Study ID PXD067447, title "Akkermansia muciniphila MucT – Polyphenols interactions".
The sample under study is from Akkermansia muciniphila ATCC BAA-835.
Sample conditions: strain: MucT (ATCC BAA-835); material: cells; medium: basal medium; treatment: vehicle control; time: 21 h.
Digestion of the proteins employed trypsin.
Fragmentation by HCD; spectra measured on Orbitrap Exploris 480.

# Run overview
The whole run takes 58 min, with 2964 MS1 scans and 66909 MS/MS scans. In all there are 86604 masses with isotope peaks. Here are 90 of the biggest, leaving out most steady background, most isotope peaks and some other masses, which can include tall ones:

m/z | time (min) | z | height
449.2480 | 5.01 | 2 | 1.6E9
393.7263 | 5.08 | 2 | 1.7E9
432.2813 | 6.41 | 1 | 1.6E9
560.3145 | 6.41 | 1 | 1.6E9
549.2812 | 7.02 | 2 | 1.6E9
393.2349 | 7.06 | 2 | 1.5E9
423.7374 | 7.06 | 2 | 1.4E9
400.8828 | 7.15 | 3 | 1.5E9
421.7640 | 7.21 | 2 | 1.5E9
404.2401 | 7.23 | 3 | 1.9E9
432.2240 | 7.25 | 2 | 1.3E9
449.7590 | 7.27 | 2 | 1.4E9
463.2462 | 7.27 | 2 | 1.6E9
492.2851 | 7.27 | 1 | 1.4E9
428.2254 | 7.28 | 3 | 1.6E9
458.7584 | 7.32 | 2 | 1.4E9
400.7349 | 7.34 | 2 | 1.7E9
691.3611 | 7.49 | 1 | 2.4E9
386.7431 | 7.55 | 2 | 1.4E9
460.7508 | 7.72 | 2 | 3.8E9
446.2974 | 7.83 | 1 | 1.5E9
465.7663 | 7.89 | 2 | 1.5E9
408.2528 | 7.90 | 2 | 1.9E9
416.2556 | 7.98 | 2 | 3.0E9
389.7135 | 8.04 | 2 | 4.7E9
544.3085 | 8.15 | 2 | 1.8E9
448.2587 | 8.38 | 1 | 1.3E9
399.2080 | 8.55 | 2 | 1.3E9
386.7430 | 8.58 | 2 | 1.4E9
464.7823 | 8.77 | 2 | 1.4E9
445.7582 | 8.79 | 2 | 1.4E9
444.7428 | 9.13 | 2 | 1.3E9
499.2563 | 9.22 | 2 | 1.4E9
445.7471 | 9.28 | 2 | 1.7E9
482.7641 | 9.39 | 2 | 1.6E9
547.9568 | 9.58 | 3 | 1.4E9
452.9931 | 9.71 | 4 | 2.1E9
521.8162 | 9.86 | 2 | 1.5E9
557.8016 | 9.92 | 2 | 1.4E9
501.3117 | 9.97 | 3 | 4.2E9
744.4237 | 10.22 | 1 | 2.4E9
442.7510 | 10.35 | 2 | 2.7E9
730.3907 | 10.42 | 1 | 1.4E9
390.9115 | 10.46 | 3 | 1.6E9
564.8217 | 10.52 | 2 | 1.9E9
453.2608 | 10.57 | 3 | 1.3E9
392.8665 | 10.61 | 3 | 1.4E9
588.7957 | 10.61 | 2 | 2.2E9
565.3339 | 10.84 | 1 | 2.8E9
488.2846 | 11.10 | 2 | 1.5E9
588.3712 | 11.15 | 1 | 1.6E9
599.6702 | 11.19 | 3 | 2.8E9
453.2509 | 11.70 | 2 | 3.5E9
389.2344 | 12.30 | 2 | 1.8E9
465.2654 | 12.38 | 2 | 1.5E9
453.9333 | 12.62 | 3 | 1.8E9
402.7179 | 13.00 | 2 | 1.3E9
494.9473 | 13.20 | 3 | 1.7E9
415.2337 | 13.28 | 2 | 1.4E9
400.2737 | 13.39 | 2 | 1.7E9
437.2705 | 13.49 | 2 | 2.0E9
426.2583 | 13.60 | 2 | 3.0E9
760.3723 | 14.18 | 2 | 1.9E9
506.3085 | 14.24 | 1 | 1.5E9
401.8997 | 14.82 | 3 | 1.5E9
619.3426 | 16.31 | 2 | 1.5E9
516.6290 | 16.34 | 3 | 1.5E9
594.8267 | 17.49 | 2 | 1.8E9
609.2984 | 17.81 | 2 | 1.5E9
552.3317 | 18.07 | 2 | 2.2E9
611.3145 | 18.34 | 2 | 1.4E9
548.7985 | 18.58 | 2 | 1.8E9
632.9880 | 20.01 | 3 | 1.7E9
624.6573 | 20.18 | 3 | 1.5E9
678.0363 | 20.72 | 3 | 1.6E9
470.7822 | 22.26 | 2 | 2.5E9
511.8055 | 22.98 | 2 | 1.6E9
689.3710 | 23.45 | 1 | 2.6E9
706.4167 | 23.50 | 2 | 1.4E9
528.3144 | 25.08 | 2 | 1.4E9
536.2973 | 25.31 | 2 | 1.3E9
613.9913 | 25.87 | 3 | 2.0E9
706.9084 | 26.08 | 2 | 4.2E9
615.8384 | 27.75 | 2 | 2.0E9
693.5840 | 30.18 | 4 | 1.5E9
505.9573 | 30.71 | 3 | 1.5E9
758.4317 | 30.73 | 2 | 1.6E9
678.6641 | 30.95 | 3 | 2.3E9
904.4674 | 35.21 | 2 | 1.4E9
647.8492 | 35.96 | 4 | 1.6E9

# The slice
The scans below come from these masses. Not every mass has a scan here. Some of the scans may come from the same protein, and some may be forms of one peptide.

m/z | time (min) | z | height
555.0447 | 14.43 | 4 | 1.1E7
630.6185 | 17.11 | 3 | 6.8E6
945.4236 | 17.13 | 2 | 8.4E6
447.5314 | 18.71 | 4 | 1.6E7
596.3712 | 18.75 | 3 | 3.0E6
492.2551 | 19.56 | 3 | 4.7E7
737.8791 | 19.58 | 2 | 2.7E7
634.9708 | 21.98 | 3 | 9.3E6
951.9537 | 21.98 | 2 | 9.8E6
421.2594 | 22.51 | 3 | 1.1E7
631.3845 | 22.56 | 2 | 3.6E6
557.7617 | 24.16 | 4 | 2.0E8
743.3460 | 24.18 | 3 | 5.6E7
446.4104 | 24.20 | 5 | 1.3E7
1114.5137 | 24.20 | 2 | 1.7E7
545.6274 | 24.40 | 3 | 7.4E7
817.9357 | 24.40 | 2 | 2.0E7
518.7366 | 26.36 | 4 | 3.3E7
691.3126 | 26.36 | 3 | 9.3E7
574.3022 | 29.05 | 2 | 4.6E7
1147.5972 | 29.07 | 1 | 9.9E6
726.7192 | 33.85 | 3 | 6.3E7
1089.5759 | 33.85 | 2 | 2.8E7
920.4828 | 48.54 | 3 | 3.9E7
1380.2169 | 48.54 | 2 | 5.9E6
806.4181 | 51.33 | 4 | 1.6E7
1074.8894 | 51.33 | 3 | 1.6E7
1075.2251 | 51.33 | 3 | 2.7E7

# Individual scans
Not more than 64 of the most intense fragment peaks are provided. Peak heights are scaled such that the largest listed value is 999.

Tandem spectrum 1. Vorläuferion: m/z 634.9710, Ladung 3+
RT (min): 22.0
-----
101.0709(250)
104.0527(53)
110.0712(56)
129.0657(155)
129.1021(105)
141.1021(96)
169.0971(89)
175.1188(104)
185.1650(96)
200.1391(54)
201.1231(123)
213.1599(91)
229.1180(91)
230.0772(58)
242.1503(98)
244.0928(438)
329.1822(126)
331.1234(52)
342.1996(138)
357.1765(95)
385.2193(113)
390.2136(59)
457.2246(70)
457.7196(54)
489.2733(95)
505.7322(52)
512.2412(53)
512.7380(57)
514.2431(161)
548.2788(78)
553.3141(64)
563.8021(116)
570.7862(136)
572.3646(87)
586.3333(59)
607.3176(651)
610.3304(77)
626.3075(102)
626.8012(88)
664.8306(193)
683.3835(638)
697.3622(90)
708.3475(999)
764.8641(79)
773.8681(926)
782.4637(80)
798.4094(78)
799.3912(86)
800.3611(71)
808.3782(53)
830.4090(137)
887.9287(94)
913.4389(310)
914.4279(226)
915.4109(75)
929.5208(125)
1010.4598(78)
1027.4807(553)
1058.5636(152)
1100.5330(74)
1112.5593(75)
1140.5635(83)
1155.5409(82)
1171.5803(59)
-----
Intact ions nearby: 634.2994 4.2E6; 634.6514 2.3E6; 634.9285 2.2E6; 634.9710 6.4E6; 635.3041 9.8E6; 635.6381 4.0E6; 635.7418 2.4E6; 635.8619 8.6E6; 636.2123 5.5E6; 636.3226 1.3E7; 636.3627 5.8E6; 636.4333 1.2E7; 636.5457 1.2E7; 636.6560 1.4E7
Best hit: GADLMSDSPAAAEDRQLR
ID confidence: 99%
Protein: Aspartate--tRNA(Asp/Asn) ligase (aspS, B2UKU7)
Peak identities:
mz,ion
708.3475,y13²⁺
773.8681,y14²⁺
607.3176,y11²⁺
244.0928,b3
101.0709,a2
914.4279,y17-H2O²⁺
664.8306,y12²⁺
129.0657,b2
830.4090,y15²⁺
329.1822,a4
201.1231,internal-DL-CO
563.8021,y10²⁺
175.1188,y1
242.1503,internal-QL
141.1021,internal-PA-CO
357.1765,b4
887.9287,y16²⁺
229.1180,internal-DL
169.0971,internal-PA
572.3646,y4
764.8641,y14-H2O²⁺
104.0527,Imm-M
Likely also present: VLEFVPGEKPR (2+, m/z 635.86): b2 213.1599, b3 342.1996, b4 489.2733, y5 586.3333, y6 683.3835, y8 929.5208, y9 1058.5636

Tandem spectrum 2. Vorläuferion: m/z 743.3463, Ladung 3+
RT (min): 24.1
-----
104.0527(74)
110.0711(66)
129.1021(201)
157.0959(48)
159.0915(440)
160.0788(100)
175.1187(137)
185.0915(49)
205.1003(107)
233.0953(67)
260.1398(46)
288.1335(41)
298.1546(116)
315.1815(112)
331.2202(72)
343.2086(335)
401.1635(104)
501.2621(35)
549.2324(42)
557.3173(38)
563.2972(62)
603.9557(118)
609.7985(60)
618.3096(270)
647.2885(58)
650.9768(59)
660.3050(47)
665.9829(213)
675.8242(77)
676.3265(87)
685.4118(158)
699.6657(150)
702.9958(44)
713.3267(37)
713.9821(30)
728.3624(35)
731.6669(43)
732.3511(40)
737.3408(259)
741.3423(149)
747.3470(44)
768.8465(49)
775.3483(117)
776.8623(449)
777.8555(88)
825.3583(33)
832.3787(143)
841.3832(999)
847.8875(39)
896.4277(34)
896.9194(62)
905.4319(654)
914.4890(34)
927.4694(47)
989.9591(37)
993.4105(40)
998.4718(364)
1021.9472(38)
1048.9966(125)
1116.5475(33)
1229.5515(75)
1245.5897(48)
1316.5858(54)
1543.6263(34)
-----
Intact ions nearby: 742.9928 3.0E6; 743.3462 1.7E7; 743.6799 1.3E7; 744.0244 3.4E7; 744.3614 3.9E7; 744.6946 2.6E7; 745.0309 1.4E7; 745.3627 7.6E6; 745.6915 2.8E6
Best hit: MTWKEAMDQYGSDKPERR
ID confidence: 99%
Protein: Aspartate--tRNA(Asp/Asn) ligase (aspS, B2UKU7)
Peak identities:
mz,ion
841.3832,y14²⁺
905.4319,y15²⁺
776.8623,y13²⁺
159.0915,Imm-W
998.4718,y16²⁺
343.2086,y5²⁺
618.3096,y10²⁺
737.3408,p-H2O³⁺
665.9829,y16³⁺
685.4118,y5
699.6657,y17³⁺
741.3423,y12²⁺
832.3787,y14-H2O²⁺
175.1187,y1
1048.9966,y17²⁺
603.9557,y15³⁺
315.1815,internal-WK
205.1003,a2
401.1635,b3-H2O
676.3265,y11²⁺ M+1
675.8242,y11²⁺
104.0527,Imm-M
331.2202,y2
233.0953,b2
896.9194,y15-NH3²⁺
609.7985,y10-NH3²⁺
927.4694,y8-NH3
260.1398,internal-TW-CO
747.3470,b6
288.1335,internal-TW
993.4105,b8
557.3173,y4
989.9591,y16-NH3²⁺
896.4277,y15-H2O²⁺
1543.6263,b13
Likely also present: NNRFDQPIEDSHTLGTVMR (3+, m/z 744.03): y5 563.2972, b5 647.2885, b6 775.3483, y8 914.4890, y10 1116.5475, b10 1229.5515, y11 1245.5897, b11 1316.5858

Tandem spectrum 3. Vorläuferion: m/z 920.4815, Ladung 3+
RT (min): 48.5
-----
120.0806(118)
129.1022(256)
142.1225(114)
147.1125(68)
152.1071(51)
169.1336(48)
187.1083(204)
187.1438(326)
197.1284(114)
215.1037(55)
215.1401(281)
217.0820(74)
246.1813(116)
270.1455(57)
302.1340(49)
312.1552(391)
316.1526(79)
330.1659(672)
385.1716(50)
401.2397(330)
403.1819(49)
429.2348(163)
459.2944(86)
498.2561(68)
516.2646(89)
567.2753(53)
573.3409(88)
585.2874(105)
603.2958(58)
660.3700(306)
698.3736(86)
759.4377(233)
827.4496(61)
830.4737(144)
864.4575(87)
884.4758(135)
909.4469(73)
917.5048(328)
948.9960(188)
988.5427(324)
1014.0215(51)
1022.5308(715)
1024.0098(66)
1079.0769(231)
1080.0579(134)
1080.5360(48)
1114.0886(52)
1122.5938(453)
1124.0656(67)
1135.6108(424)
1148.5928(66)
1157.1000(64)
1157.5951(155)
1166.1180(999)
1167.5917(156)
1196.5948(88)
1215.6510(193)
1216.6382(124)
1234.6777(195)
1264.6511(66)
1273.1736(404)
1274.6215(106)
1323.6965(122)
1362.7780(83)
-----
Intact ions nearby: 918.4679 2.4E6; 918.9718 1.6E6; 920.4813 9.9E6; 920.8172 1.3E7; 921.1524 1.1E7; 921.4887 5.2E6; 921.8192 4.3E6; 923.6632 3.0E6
Best hit: LTDVSSIFENSGFKVFASAVSNGGVVK
ID confidence: 99%
Protein: Aspartate--tRNA(Asp/Asn) ligase (aspS, B2UKU7)
Peak identities:
mz,ion
1166.1180,y23²⁺
1022.5308,y20²⁺
330.1659,b3
1122.5938,y22²⁺
1135.6108,y12
1273.1736,y25²⁺
312.1552,b3-H2O
401.2397,a4
917.5048,y10
187.1438,a2
988.5427,y11
660.3700,y7
215.1401,b2
129.1022,y1-H2O
759.4377,y8
1079.0769,y21²⁺
187.1083,internal-VS
1234.6777,y13
1215.6510,y24²⁺
948.9960,y19²⁺
429.2348,b4
1157.5951,y23-NH3²⁺
830.4737,y9
884.4758,y18²⁺
1323.6965,y26²⁺
120.0806,Imm-F
246.1813,y2
197.1284,b2-H2O
585.2874,b6-H2O
516.2646,b5
573.3409,y6
459.2944,y5
698.3736,b7-H2O
1362.7780,y14
316.1526,internal-TDV
217.0820,internal-TD
147.1125,y1
498.2561,b5-H2O
1264.6511,y25-NH3²⁺
1157.1000,y23-H2O²⁺
827.4496,y17²⁺
603.2958,b6
215.1037,internal-DV
1114.0886,y22-NH3²⁺
1014.0215,y20-NH3²⁺
403.1819,internal-TDVS
302.1340,internal-DVS

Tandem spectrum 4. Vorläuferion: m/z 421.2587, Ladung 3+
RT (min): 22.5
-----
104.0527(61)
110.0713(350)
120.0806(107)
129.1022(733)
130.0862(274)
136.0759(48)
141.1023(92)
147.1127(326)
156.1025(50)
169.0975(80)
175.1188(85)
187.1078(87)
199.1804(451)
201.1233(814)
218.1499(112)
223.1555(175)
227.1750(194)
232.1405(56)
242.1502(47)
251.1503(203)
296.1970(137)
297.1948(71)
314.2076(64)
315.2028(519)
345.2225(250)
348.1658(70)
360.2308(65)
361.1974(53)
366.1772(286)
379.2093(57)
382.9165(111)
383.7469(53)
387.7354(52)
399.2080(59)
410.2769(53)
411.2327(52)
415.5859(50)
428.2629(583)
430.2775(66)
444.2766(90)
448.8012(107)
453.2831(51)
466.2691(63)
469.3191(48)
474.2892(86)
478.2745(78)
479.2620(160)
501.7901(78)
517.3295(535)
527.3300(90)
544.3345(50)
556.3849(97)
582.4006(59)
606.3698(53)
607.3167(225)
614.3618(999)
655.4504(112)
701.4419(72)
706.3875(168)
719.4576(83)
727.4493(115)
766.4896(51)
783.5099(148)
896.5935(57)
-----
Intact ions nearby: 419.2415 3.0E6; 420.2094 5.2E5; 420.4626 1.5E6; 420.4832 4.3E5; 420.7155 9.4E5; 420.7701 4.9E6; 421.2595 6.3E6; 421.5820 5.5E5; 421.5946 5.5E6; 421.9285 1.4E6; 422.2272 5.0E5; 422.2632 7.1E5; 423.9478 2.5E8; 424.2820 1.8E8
Best hit: DIHIQVKLPAK
ID confidence: 99%
Protein: Aspartate--tRNA(Asp/Asn) ligase (aspS, B2UKU7)
Peak identities:
mz,ion
201.1233,a2
129.1022,y1-H2O
517.3295,y9²⁺
315.2028,y3
110.0713,Imm-H
147.1127,y1
366.1772,b3
130.0862,y1-NH3
345.2225,y9³⁺
607.3167,b5
251.1503,internal-IH
223.1555,internal-IH-CO
706.3875,b6
479.2620,b4
783.5099,y7
218.1499,y2
655.4504,y6
382.9165,y10³⁺
448.8012,y8²⁺
556.3849,y5
141.1023,internal-PA-CO
474.2892,b8²⁺
169.0975,internal-PA
478.2745,internal-HIQV
297.1948,y3-H2O
348.1658,b3-H2O
379.2093,internal-HIQ
896.5935,y8
383.7469,y7-NH3²⁺
410.2769,y4-H2O
766.4896,y7-NH3
415.5859,p-NH3³⁺
242.1502,internal-IQ
Likely also present: LLSVPVGR (2+, m/z 420.77): y1 175.1188, b2 227.1750, y2 232.1405, b3 314.2076, y4 428.2629, y5 527.3300, y6 614.3618, y7 727.4493

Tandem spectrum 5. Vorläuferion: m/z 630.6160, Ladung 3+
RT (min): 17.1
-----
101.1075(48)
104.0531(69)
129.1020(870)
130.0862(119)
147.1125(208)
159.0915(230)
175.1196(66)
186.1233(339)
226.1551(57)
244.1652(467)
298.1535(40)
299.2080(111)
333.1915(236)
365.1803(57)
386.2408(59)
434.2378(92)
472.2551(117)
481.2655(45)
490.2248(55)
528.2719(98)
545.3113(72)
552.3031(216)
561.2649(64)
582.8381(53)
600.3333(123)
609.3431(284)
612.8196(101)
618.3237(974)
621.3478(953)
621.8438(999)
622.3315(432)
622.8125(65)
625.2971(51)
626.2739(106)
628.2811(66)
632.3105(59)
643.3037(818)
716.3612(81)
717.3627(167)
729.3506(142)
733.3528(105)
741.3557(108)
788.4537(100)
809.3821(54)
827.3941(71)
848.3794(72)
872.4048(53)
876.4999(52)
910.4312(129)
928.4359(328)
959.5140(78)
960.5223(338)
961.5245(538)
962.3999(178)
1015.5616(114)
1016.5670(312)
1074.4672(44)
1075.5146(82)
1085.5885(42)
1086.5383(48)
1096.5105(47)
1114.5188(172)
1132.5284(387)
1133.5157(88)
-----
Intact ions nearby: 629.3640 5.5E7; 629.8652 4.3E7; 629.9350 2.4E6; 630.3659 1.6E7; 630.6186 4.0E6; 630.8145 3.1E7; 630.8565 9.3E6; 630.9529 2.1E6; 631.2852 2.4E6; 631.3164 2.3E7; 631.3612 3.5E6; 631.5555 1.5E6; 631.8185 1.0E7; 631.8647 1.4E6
Best hit: NNRGADLMSDSPAAAEDR
ID confidence: 90%
Protein: Aspartate--tRNA(Asp/Asn) ligase (aspS, B2UKU7)
Peak identities:
mz,ion
729.3506,y7
741.3557,b7
104.0531,Imm-M
175.1196,y1
628.2811,b6
561.2649,y5
632.3105,y6
365.1803,y7²⁺
490.2248,y4
872.4048,b8
1074.4672,b10
Likely also present: KGINDDPSTWK (2+, m/z 630.81): y1 147.1125, b2 186.1233, b3 299.2080, y2 333.1915, y3 434.2378, y5 618.3237, b6 643.3037, y6 733.3528, b8 827.3941, y7 848.3794, b9 928.4359, b10 1114.5188, y10 1132.5284

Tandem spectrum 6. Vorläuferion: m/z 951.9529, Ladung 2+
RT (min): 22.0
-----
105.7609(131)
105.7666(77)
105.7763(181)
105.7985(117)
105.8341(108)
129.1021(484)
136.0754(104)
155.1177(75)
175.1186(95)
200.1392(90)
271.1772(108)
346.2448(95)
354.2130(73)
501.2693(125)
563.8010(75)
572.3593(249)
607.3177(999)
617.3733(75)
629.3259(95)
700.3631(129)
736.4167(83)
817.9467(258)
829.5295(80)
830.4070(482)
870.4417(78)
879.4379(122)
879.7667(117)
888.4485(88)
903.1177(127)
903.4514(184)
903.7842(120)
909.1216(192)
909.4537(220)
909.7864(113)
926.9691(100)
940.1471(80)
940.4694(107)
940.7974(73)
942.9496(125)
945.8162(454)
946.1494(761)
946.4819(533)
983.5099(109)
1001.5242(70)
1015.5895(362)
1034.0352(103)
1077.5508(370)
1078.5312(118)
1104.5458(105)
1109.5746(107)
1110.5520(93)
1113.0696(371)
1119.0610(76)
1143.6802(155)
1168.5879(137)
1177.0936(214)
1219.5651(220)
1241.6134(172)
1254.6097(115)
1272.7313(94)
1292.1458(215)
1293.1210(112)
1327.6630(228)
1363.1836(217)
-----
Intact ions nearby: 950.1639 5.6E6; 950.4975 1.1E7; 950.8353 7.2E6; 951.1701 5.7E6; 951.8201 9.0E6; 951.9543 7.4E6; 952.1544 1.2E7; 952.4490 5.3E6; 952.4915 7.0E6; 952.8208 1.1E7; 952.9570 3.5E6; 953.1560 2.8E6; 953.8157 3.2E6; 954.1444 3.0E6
The same neutral mass as scan 1, in a different charge state and at about the same time. Shared peaks include that scan's y1, y4, y10²⁺, y11²⁺ and y15²⁺.
Best hit: GADLMSDSPAAAEDRQLR
ID confidence: 90%
Protein: Aspartate--tRNA(Asp/Asn) ligase (aspS, B2UKU7)
Peak identities:
mz,ion
607.3177,y11²⁺
830.4070,y15²⁺
572.3593,y4
942.9496,p-H2O²⁺
271.1772,y2-NH3
1109.5746,y10-NH3
175.1186,y1
870.4417,y7-NH3
563.8010,y10²⁺

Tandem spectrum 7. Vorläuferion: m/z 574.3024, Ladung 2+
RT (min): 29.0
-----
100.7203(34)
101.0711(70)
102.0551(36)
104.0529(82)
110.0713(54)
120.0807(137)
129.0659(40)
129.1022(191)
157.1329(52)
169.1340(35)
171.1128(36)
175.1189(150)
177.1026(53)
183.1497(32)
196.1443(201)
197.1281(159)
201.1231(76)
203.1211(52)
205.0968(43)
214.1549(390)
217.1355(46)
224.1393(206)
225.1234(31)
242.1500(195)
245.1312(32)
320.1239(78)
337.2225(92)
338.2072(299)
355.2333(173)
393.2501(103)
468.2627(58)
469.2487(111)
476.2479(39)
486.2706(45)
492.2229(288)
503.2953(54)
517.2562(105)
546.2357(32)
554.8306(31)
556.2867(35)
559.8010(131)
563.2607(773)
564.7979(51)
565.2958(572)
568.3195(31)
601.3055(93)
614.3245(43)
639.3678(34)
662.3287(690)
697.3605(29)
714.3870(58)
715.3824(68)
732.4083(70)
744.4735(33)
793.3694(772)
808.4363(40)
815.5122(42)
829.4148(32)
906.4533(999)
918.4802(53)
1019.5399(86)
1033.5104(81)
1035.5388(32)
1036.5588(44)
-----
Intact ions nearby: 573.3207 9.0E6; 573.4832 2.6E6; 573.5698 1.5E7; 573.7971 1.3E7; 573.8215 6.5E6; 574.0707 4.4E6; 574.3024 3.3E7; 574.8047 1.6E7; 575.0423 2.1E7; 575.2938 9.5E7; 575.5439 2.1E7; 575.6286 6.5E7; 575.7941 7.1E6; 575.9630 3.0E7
Best hit: QLLMVAGMER
ID confidence: 99%
Protein: Aspartate--tRNA(Asp/Asn) ligase (aspS, B2UKU7)
Peak identities:
mz,ion
906.4533,y8
563.2607,y5
793.3694,y7
662.3287,y6
565.2958,p-H2O²⁺
214.1549,a2
338.2072,b3-NH3
492.2229,y4
224.1393,b2-H2O
242.1500,b2
355.2333,b3
175.1189,y1
469.2487,b4-NH3
337.2225,b3-H2O
1019.5399,y9
104.0529,Imm-M
101.0711,a1
468.2627,b4-H2O
217.1355,internal-LM-CO
486.2706,b4
129.0659,internal-AG
171.1128,internal-VA
102.0551,Imm-E
245.1312,internal-LM
546.2357,y5-NH3
568.3195,b5-NH3
225.1234,b2-NH3

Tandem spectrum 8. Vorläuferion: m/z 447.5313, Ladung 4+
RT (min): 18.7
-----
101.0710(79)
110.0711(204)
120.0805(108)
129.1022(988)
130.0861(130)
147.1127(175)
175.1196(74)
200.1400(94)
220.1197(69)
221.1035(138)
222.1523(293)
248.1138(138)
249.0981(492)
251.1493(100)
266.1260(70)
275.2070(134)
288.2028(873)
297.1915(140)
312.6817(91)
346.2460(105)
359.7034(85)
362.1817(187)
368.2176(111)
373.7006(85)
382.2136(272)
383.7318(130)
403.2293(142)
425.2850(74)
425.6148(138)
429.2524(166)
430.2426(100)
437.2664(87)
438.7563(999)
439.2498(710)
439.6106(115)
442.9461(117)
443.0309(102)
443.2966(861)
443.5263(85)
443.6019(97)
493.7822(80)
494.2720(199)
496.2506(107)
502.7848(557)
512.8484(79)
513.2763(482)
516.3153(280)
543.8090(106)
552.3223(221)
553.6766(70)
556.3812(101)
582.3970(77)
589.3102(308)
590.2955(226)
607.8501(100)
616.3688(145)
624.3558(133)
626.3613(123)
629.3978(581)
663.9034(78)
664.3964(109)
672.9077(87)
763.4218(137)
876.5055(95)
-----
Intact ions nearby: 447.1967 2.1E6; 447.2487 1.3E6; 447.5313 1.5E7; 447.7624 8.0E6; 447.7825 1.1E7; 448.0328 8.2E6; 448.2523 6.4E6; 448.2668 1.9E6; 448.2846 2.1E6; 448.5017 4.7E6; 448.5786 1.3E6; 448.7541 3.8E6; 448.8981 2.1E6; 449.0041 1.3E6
Best hit: QLRDIHIQVKLPAKK
ID confidence: 99%
Protein: Aspartate--tRNA(Asp/Asn) ligase (aspS, B2UKU7)
Peak identities:
mz,ion
438.7563,b7²⁺
129.1022,y1-H2O
443.2966,y4
502.7848,b8²⁺
513.2763,b4
222.1523,y4²⁺
382.2136,b6²⁺
552.3223,b9²⁺
110.0711,Imm-H
494.2720,b8-NH3²⁺
147.1127,y1
616.3688,b10²⁺
297.1915,internal-PAK
425.6148,y11³⁺
763.4218,b6
275.2070,y2
130.0861,y1-NH3
626.3613,b5
664.3964,b11-NH3²⁺
496.2506,b4-NH3
543.8090,b9-NH3²⁺
346.2460,y3
443.0309,p-H2O⁴⁺
556.3812,y5
607.8501,b10-NH3²⁺
430.2426,b7-NH3²⁺
251.1493,internal-IH
876.5055,b7
200.1400,internal-AK
672.9077,b11²⁺
373.7006,b6-NH3²⁺
493.7822,b8-H2O²⁺
512.8484,y9²⁺
101.0710,a1
663.9034,b11-H2O²⁺
425.2850,y4-H2O

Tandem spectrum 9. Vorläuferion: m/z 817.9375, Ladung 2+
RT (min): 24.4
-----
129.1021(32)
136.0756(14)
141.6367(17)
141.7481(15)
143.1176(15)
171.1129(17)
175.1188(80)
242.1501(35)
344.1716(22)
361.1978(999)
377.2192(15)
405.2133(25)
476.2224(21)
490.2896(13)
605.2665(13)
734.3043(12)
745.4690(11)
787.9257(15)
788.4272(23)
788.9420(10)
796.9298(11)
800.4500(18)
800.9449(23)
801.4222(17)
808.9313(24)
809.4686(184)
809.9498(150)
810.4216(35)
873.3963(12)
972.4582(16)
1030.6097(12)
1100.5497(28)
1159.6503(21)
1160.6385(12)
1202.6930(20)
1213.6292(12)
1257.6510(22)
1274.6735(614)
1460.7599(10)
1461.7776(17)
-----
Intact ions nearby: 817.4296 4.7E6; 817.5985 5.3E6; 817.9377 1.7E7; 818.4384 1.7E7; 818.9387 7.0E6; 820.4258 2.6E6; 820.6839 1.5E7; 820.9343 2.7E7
Best hit: GLAYIKVREEDWR
ID confidence: 99%
Protein: Aspartate--tRNA(Asp/Asn) ligase (aspS, B2UKU7)
Peak identities:
mz,ion
361.1978,y2
1274.6735,b11
175.1188,y1
242.1501,b3
1100.5497,y8-NH3
405.2133,b4
808.9313,p-H2O²⁺
1257.6510,b11-NH3
344.1716,y2-NH3
476.2224,y3
1159.6503,b10
171.1129,b2
972.4582,y7-NH3
143.1176,a2
377.2192,a4
136.0756,Imm-Y
605.2665,y4
1213.6292,y9-NH3
734.3043,y5
873.3963,y6-NH3
1030.6097,b9
745.4690,b7
1460.7599,b12

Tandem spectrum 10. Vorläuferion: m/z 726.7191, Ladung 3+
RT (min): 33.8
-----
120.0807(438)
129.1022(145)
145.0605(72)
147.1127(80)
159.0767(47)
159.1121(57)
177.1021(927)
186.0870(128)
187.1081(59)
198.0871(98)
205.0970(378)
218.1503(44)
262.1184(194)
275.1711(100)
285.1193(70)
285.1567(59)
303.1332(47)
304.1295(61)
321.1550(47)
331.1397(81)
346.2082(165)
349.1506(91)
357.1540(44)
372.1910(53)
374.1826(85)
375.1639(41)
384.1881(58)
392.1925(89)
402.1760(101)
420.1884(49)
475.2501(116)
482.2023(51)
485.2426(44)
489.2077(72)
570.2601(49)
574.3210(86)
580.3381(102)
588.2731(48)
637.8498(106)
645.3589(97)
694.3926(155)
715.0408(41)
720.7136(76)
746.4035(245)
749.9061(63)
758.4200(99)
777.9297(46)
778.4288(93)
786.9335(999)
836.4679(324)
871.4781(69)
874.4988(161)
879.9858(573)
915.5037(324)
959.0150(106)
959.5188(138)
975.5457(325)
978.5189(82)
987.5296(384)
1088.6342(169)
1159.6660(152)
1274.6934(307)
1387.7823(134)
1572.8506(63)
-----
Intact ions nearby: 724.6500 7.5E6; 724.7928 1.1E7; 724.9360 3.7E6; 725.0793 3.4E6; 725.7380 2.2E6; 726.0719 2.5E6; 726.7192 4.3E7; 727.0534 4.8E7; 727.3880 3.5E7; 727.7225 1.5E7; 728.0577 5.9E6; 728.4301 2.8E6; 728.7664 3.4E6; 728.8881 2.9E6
Best hit: GFGSASVGQIDALTKTAVEAGAK
ID confidence: 99%
Protein: Aspartate--tRNA(Asp/Asn) ligase (aspS, B2UKU7)
Peak identities:
mz,ion
786.9335,y16²⁺
177.1021,a2
879.9858,y18²⁺
120.0807,Imm-F
987.5296,y21²⁺
205.0970,b2
975.5457,y10
836.4679,y17²⁺
915.5037,y19²⁺
1274.6934,y13
746.4035,y8
262.1184,b3
1088.6342,y11
346.2082,y4
874.4988,y9
694.3926,y14²⁺
1159.6660,y12
129.1022,y1-H2O
959.5188,y20²⁺ M+1
1387.7823,y14
186.0870,internal-GQ
475.2501,y5
959.0150,y20²⁺
637.8498,y13²⁺
580.3381,y12²⁺
402.1760,b5-H2O
275.1711,y3
758.4200,y15²⁺
645.3589,y7
349.1506,b4
392.1925,a5
574.3210,y6
978.5189,y21-H2O²⁺
331.1397,b4-H2O
147.1127,y1
720.7136,p-H2O³⁺
489.2077,b6-H2O
145.0605,internal-GS
871.4781,y18-NH3²⁺
749.9061,y15-NH3²⁺
1572.8506,y16
187.1081,internal-SV
285.1567,internal-VGQ
159.1121,internal-SV-CO
420.1884,b5
588.2731,b7-H2O
321.1550,a4
159.0767,internal-SA
777.9297,y16-H2O²⁺
218.1503,y2

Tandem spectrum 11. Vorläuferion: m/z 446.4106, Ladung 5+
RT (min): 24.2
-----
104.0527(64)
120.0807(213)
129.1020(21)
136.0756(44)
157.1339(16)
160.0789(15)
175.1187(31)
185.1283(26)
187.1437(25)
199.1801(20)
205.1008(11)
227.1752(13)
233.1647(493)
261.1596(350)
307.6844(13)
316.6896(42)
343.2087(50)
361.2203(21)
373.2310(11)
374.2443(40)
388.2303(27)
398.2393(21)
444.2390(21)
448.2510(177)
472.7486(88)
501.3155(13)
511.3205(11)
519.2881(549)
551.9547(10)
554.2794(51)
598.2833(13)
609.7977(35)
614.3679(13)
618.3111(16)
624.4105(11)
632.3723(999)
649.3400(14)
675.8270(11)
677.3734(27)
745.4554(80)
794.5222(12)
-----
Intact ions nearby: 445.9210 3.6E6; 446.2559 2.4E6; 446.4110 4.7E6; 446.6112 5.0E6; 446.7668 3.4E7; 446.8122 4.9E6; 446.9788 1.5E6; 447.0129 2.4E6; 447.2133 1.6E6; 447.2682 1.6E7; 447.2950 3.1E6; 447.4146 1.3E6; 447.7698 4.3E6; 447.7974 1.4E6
The same neutral mass as scan 2, in a different charge state and at about the same time. Shared peaks include scan 2's y1, y5²⁺, y10²⁺ and y11²⁺.
Best hit: MTWKEAMDQYGSDKPERR
ID confidence: 90%
Protein: Aspartate--tRNA(Asp/Asn) ligase (aspS, B2UKU7)
Peak identities:
mz,ion
472.7486,y8²⁺
104.0527,Imm-M
554.2794,y9²⁺
343.2087,y5²⁺
136.0756,Imm-Y
609.7977,y10-NH3²⁺
175.1187,y1
444.2390,y7²⁺
618.3111,y10²⁺
205.1008,a2
675.8270,y11²⁺

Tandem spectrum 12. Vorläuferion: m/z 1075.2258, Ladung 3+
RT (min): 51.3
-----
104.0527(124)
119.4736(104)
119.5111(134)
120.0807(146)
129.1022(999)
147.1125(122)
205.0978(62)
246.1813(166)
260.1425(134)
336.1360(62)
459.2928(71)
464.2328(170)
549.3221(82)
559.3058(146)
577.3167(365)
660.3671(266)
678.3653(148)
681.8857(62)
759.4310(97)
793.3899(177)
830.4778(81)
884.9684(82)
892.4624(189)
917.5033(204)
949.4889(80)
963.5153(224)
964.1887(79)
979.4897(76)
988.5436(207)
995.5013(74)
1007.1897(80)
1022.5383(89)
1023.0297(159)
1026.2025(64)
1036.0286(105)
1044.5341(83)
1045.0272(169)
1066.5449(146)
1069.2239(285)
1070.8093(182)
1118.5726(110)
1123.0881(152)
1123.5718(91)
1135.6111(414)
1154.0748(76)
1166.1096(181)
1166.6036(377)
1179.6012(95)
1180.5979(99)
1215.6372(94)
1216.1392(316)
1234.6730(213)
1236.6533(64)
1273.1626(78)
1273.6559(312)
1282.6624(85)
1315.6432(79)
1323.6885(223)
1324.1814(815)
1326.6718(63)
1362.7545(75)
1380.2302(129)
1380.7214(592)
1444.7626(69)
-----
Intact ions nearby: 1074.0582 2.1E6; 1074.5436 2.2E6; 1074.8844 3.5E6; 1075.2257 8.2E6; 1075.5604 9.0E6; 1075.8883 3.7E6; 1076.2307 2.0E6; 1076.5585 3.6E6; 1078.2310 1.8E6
Relative to scan 3, the neutral mass is about 464.23 Da heavier. Recurring here: scan 3's y7, y8, y9, y10, y11, y12, y13 and y14.
Best hit: FGMKLTDVSSIFEN[Deamidated]SGFKVFASAVSNGGVVK
ID confidence: 85%
Protein: Aspartate--tRNA(Asp/Asn) ligase (aspS, B2UKU7)
Peak identities:
mz,ion
129.1022,y1-H2O
1324.1814,y26²⁺
1380.7214,y27²⁺
1135.6111,y12
1166.6036,y23²⁺
577.3167,b5
1216.1392,y24²⁺
1273.6559,y25²⁺
1069.2239,p-H2O³⁺
660.3671,y7
1234.6730,y13
988.5436,y11
917.5033,y10
892.4624,b8
793.3899,b7
464.2328,b4
1045.0272,b19²⁺
246.1813,y2
1023.0297,y20²⁺
1123.0881,y22²⁺
678.3653,b6
120.0807,Imm-F
559.3058,b5-H2O
1066.5449,b10
260.1425,internal-MK
104.0527,Imm-M
147.1125,y1
1118.5726,b20²⁺
1036.0286,b19-H2O²⁺
1180.5979,b11 M+1
759.4310,y8
1179.6012,b11
1282.6624,b24²⁺
549.3221,a5
884.9684,y18²⁺
830.4778,y9
1007.1897,y29³⁺
949.4889,y19²⁺
1315.6432,y26-NH3²⁺
1154.0748,b21²⁺
979.4897,b9
1362.7545,y14
995.5013,b18²⁺
459.2928,y5
1444.7626,y28²⁺
1026.2025,y30³⁺
1326.6718,b12
205.0978,b2
336.1360,b3
681.8857,y14²⁺

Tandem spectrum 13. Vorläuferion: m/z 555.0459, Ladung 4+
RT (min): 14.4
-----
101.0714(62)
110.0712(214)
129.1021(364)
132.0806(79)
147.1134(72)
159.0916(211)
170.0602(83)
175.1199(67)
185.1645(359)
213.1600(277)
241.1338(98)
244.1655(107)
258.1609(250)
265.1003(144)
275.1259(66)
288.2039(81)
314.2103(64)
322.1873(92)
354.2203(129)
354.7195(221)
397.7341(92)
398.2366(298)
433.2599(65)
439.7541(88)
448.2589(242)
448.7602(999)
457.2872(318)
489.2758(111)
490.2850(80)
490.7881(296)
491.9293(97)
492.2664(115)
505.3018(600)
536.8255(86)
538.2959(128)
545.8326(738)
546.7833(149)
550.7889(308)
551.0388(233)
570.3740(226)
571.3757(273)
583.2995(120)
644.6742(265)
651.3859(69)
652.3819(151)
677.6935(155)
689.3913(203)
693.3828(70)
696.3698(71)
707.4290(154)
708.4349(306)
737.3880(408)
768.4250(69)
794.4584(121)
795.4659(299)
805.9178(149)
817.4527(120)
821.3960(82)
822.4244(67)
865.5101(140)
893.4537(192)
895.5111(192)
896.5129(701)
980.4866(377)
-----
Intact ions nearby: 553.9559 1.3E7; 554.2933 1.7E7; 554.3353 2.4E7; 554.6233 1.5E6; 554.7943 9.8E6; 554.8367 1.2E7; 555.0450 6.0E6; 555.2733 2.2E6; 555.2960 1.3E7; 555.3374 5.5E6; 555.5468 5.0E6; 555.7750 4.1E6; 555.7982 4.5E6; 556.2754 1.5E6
Best hit: WVAIHHPFTRPVKEDEQK
ID confidence: 90%
Protein: Aspartate--tRNA(Asp/Asn) ligase (aspS, B2UKU7)
Peak identities:
mz,ion
737.3880,y12²⁺
129.1021,y1-H2O
550.7889,p-NH3⁴⁺
644.6742,y16³⁺
258.1609,a2
551.0388,p-NH3⁴⁺ M+1
110.0712,Imm-H
159.0916,Imm-W
677.6935,y17³⁺
805.9178,y13²⁺
583.2995,y14³⁺
492.2664,y12³⁺ M+1
491.9293,y12³⁺
147.1134,y1
101.0714,Imm-Q

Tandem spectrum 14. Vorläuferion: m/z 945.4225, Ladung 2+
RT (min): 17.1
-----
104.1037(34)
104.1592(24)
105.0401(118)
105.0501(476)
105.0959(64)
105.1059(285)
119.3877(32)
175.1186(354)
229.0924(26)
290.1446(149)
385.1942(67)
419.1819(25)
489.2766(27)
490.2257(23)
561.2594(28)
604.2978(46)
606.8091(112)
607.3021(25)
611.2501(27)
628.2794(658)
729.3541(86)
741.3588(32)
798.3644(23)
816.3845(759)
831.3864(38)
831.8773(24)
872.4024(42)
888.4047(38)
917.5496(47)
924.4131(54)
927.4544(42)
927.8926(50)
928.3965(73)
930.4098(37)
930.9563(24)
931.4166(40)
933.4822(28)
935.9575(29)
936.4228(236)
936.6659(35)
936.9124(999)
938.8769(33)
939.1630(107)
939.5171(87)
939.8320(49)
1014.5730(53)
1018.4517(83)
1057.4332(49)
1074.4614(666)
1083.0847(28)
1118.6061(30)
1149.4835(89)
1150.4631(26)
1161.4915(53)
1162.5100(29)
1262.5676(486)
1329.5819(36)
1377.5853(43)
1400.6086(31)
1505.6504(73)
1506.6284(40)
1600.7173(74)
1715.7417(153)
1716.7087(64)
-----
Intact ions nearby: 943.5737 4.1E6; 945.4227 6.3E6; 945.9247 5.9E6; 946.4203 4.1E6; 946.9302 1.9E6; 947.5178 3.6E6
The same neutral mass as scan 5, at another charge and at about the same time. Shared peaks include that scan's b6, b7, b8, b10, y1, y4, y5 and y7.
Best hit: NNRGADLMSDSPAAAEDR
ID confidence: 99%
Protein: Aspartate--tRNA(Asp/Asn) ligase (aspS, B2UKU7)
Peak identities:
mz,ion
936.9124,p-NH3²⁺
816.3845,y8
1074.4614,b10
628.2794,b6
1262.5676,y12
175.1186,y1
936.4228,p-H2O²⁺
1715.7417,b17
290.1446,y2
1149.4835,y11
729.3541,y7
1018.4517,y10
1600.7173,b16
1505.6504,y15
385.1942,b3
1161.4915,b11
1057.4332,b10-NH3
1377.5853,y13
872.4024,b8
931.4166,y9
831.3864,y16²⁺
888.4047,y17²⁺
1329.5819,b13
741.3588,b7
1400.6086,b14
561.2594,y5
611.2501,b6-NH3
229.0924,b2
419.1819,y3
798.3644,y8-H2O
490.2257,y4

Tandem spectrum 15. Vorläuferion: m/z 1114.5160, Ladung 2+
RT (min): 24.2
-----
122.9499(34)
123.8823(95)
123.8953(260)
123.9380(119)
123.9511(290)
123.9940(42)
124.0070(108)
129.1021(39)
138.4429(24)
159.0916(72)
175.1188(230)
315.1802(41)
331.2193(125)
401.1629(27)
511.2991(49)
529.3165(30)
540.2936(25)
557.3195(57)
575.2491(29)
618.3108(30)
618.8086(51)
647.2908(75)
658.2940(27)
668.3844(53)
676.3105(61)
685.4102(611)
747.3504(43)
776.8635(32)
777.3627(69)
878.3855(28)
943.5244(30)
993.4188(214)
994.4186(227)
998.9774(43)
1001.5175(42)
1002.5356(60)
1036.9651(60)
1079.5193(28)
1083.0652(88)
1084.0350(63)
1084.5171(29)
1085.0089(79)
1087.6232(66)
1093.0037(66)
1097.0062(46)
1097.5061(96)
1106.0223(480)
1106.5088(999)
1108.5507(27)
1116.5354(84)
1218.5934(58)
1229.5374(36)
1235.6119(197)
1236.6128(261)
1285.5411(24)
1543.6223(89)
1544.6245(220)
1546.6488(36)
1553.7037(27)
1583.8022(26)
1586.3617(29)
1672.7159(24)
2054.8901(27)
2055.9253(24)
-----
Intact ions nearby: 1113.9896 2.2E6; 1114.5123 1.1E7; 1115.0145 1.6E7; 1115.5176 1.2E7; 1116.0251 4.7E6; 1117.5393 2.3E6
The same neutral mass as scan 2, in a different charge state and at about the same time. Recurring here: scan 2's b8, b13, y1, y2, y4, y5, y10²⁺ and y13²⁺.
Best hit: MTWKEAMDQYGSDKPERR
ID confidence: 90%
Protein: Aspartate--tRNA(Asp/Asn) ligase (aspS, B2UKU7)
Peak identities:
mz,ion
685.4102,y5
1236.6128,y10 M+1
175.1188,y1
994.4186,b8 M+1
993.4188,b8
1235.6119,y10
331.2193,y2
1543.6223,b13
159.0916,Imm-W
676.3105,b5
1218.5934,y10-NH3
557.3195,y4
668.3844,y5-NH3
511.2991,internal-KPER
747.3504,b6
776.8635,y13²⁺
618.3108,y10²⁺
878.3855,b7
401.1629,b3-H2O
540.2936,y4-NH3

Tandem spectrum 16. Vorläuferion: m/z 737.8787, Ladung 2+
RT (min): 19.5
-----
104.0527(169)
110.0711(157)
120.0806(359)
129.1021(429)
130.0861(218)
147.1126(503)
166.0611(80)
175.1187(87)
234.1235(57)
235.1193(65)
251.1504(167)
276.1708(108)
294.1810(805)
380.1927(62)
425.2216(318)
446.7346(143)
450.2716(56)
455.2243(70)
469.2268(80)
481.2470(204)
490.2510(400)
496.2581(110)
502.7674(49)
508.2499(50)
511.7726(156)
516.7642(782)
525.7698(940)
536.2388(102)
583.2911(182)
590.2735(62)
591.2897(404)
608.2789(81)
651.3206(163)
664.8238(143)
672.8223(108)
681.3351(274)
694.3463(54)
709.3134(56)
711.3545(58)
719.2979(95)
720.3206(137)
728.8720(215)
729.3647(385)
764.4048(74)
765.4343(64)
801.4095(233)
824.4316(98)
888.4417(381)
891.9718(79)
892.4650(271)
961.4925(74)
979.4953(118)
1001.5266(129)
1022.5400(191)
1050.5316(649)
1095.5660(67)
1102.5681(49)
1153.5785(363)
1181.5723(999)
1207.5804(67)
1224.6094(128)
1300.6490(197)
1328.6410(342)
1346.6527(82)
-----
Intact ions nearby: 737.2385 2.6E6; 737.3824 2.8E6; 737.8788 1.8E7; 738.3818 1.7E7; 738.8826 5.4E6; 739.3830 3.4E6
Best hit: IHERDLQSAMFK
ID confidence: 99%
Protein: Aspartate--tRNA(Asp/Asn) ligase (aspS, B2UKU7)
Peak identities:
mz,ion
1181.5723,b10
525.7698,b9²⁺
294.1810,y2
516.7642,b9-H2O²⁺
1050.5316,b9
147.1126,y1
129.1021,y1-H2O
591.2897,b10²⁺
490.2510,b8²⁺
729.3647,p-NH3²⁺
1153.5785,a10
120.0806,Imm-F
1328.6410,b11
425.2216,y3
681.3351,y11²⁺
892.4650,b7
130.0861,y1-NH3
728.8720,p-H2O²⁺
481.2470,b8-H2O²⁺
1300.6490,a11
1022.5400,a9
583.2911,y5
104.0527,Imm-M
251.1504,b2
651.3206,b5
110.0711,Imm-H
446.7346,b7²⁺
664.8238,b11²⁺
1224.6094,y10
979.4953,b8
496.2581,y4
672.8223,y11-NH3²⁺
276.1708,y2-H2O
824.4316,y7
764.4048,b6
961.4925,b8-H2O
1095.5660,y9
1207.5804,y10-NH3
380.1927,b3
711.3545,y6
Likely also present: LGSNTISPEGETIR (2+, m/z 737.38): y1 175.1187, y7 801.4095, y8 888.4417, y9 1001.5266, y10 1102.5681

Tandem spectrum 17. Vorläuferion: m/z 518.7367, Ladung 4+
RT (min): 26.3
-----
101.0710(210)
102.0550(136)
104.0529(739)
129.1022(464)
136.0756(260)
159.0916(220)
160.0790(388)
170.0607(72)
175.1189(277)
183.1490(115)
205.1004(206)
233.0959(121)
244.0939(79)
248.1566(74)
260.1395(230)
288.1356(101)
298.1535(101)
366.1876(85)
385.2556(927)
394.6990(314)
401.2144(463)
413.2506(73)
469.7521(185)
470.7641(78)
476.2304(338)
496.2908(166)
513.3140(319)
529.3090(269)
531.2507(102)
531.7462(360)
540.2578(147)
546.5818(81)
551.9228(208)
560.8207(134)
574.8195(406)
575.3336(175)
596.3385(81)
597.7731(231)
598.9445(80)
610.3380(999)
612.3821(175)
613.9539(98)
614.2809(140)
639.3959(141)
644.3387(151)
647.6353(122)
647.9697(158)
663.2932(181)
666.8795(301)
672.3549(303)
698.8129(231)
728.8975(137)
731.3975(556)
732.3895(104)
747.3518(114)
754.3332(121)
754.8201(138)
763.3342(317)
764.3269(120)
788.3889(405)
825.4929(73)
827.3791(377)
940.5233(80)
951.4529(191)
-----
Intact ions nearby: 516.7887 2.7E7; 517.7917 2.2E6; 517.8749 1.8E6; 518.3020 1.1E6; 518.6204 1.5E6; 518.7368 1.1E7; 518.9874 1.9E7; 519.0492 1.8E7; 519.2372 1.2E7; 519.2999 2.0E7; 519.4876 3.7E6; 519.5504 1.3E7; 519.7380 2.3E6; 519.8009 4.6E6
Compared with scan 11, the neutral mass is about 156.10 Da lighter. The peaks in common include scan 11's y1. Shifted by that mass, divided by the ion's charge: that scan's y7²⁺ to 366.1876 (y6²⁺ here), y8²⁺ to 394.6990 (y7²⁺ here), y9²⁺ to 476.2304 (y8²⁺ here), y10²⁺ to 540.2578 (y9²⁺ here), y11²⁺ to 597.7731 (y10²⁺ here).
Best hit: MTWKEAMDQYGSDKPER
ID confidence: 99%
Protein: Aspartate--tRNA(Asp/Asn) ligase (aspS, B2UKU7)
Peak identities:
mz,ion
104.0529,Imm-M
401.2144,y3
788.3889,y7
827.3791,y14²⁺
531.7462,y9-NH3²⁺
476.2304,y8²⁺
763.3342,y13²⁺
394.6990,y7²⁺
175.1189,y1
529.3090,y4
136.0756,Imm-Y
597.7731,y10²⁺
698.8129,y12²⁺
260.1395,internal-TW-CO
159.0916,Imm-W
101.0710,Imm-Q
551.9228,y14³⁺
205.1004,a2
951.4529,y8
663.2932,y11²⁺
647.9697,y16³⁺ M+1
644.3387,y5
540.2578,y9²⁺
754.8201,y13-NH3²⁺
102.0550,Imm-E
647.6353,y16³⁺
233.0959,b2
754.3332,y13-H2O²⁺
747.3518,b6
531.2507,y9-H2O²⁺
288.1356,internal-TW
613.9539,y15³⁺
366.1876,y6²⁺
244.0939,internal-DQ

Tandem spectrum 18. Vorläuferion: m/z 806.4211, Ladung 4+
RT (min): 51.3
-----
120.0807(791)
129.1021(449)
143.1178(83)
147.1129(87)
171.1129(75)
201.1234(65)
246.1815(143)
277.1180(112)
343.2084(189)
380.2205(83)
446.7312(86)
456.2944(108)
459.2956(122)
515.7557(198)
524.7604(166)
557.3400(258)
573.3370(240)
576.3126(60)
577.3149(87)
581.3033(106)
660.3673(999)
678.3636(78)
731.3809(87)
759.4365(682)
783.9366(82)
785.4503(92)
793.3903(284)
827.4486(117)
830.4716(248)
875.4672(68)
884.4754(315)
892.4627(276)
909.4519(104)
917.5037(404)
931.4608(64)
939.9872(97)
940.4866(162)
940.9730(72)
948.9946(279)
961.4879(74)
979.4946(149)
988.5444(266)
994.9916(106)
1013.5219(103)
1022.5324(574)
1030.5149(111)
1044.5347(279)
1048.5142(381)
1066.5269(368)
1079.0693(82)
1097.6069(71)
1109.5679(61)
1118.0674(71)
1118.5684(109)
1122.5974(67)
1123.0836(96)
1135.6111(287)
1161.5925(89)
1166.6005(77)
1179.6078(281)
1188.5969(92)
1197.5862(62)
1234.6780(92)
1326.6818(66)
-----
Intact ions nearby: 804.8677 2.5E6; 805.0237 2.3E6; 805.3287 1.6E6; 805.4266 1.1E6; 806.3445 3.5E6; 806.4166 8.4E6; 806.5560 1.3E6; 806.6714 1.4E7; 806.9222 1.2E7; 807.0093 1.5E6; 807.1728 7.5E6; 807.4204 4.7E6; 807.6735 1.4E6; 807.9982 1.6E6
Compared with scan 12, the neutral mass is about 1.00 Da lighter. The peaks in common include that scan's y5, y7, y8, y9, y10, y11, y12 and y13. Shifted by that mass, divided by the ion's charge: that scan's b18²⁺ to 994.9916, b19²⁺ to 1044.5347, b20²⁺ to 1118.0674, y18²⁺ to 884.4754, y19²⁺ to 948.9946.
Best hit: FGMKLTDVSSIFENSGFKVFASAVSNGGVVK
ID confidence: 99%
Protein: Aspartate--tRNA(Asp/Asn) ligase (aspS, B2UKU7)
Peak identities:
mz,ion
660.3673,y7
120.0807,Imm-F
759.4365,y8
1022.5324,y20²⁺
129.1021,y1-H2O
917.5037,y10
1048.5142,b10-H2O
1066.5269,b10
884.4754,y18²⁺
1135.6111,y12
793.3903,b7
1179.6078,b11
948.9946,y19²⁺
1044.5347,b19²⁺
892.4627,b8
988.5444,y11
830.4716,y9
573.3370,y6
524.7604,b10-H2O²⁺
940.4866,y19-NH3²⁺
979.4946,b9
246.1815,y2
459.2956,y5
827.4486,y17²⁺
277.1180,internal-FE
1118.5684,b20²⁺ M+1
994.9916,b18²⁺
581.3033,b11-H2O²⁺
1013.5219,y20-H2O²⁺
939.9872,y19-H2O²⁺
1234.6780,y13
1188.5969,b22-NH3²⁺
1161.5925,b11-H2O
147.1129,y1
577.3149,b5
446.7312,b8²⁺
143.1178,internal-AV-CO
380.2205,y8²⁺
1079.0693,y21²⁺
783.9366,y16²⁺
678.3636,b6
171.1129,internal-AV
961.4879,b9-H2O
1118.0674,b20²⁺
875.4672,y18-H2O²⁺
1122.5974,y22²⁺
1326.6818,b12
201.1234,internal-SI

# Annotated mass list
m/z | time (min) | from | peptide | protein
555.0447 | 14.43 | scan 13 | WVAIHHPFTRPVKEDEQK | aspS
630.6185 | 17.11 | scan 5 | NNRGADLMSDSPAAAEDR | aspS
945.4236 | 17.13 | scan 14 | NNRGADLMSDSPAAAEDR | aspS
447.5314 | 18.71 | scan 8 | QLRDIHIQVKLPAKK | aspS
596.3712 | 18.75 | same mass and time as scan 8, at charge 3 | QLRDIHIQVKLPAKK | aspS
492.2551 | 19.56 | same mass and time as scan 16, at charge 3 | IHERDLQSAMFK | aspS
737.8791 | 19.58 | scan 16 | IHERDLQSAMFK | aspS
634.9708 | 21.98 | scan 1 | GADLMSDSPAAAEDRQLR | aspS
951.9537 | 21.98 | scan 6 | GADLMSDSPAAAEDRQLR | aspS
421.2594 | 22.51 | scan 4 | DIHIQVKLPAK | aspS
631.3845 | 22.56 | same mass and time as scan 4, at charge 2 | DIHIQVKLPAK | aspS
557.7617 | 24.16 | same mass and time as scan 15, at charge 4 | MTWKEAMDQYGSDKPERR | aspS
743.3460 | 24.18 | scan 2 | MTWKEAMDQYGSDKPERR | aspS
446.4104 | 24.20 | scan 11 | MTWKEAMDQYGSDKPERR | aspS
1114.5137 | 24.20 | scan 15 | MTWKEAMDQYGSDKPERR | aspS
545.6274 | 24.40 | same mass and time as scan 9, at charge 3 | GLAYIKVREEDWR | aspS
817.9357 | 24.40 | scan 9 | GLAYIKVREEDWR | aspS
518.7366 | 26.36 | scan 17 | MTWKEAMDQYGSDKPER | aspS
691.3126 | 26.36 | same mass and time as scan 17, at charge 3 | MTWKEAMDQYGSDKPER | aspS
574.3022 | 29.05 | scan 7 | QLLMVAGMER | aspS
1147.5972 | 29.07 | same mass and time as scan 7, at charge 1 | QLLMVAGMER | aspS
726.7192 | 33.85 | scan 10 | GFGSASVGQIDALTKTAVEAGAK | aspS
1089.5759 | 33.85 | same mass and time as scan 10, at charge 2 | GFGSASVGQIDALTKTAVEAGAK | aspS
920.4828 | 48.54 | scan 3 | LTDVSSIFENSGFKVFASAVSNGGVVK | aspS
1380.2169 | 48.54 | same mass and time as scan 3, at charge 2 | LTDVSSIFENSGFKVFASAVSNGGVVK | aspS
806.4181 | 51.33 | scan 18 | FGMKLTDVSSIFENSGFKVFASAVSNGGVVK | aspS
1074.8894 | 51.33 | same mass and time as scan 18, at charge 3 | FGMKLTDVSSIFENSGFKVFASAVSNGGVVK | aspS
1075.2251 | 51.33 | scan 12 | FGMKLTDVSSIFEN[Deamidated]SGFKVFASAVSNGGVVK | aspS

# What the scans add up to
- Scans 1, 2, 3, 4, 5, 6, 7, 8, 9, 10, 11, 12, 13, 14, 15, 16, 17 and 18: 13 peptides of Aspartate--tRNA(Asp/Asn) ligase (aspS, B2UKU7). These scans cover residues 208-217, 280-328, 334-369, 450-467, 498-509 and 565-597 of its 597 residues.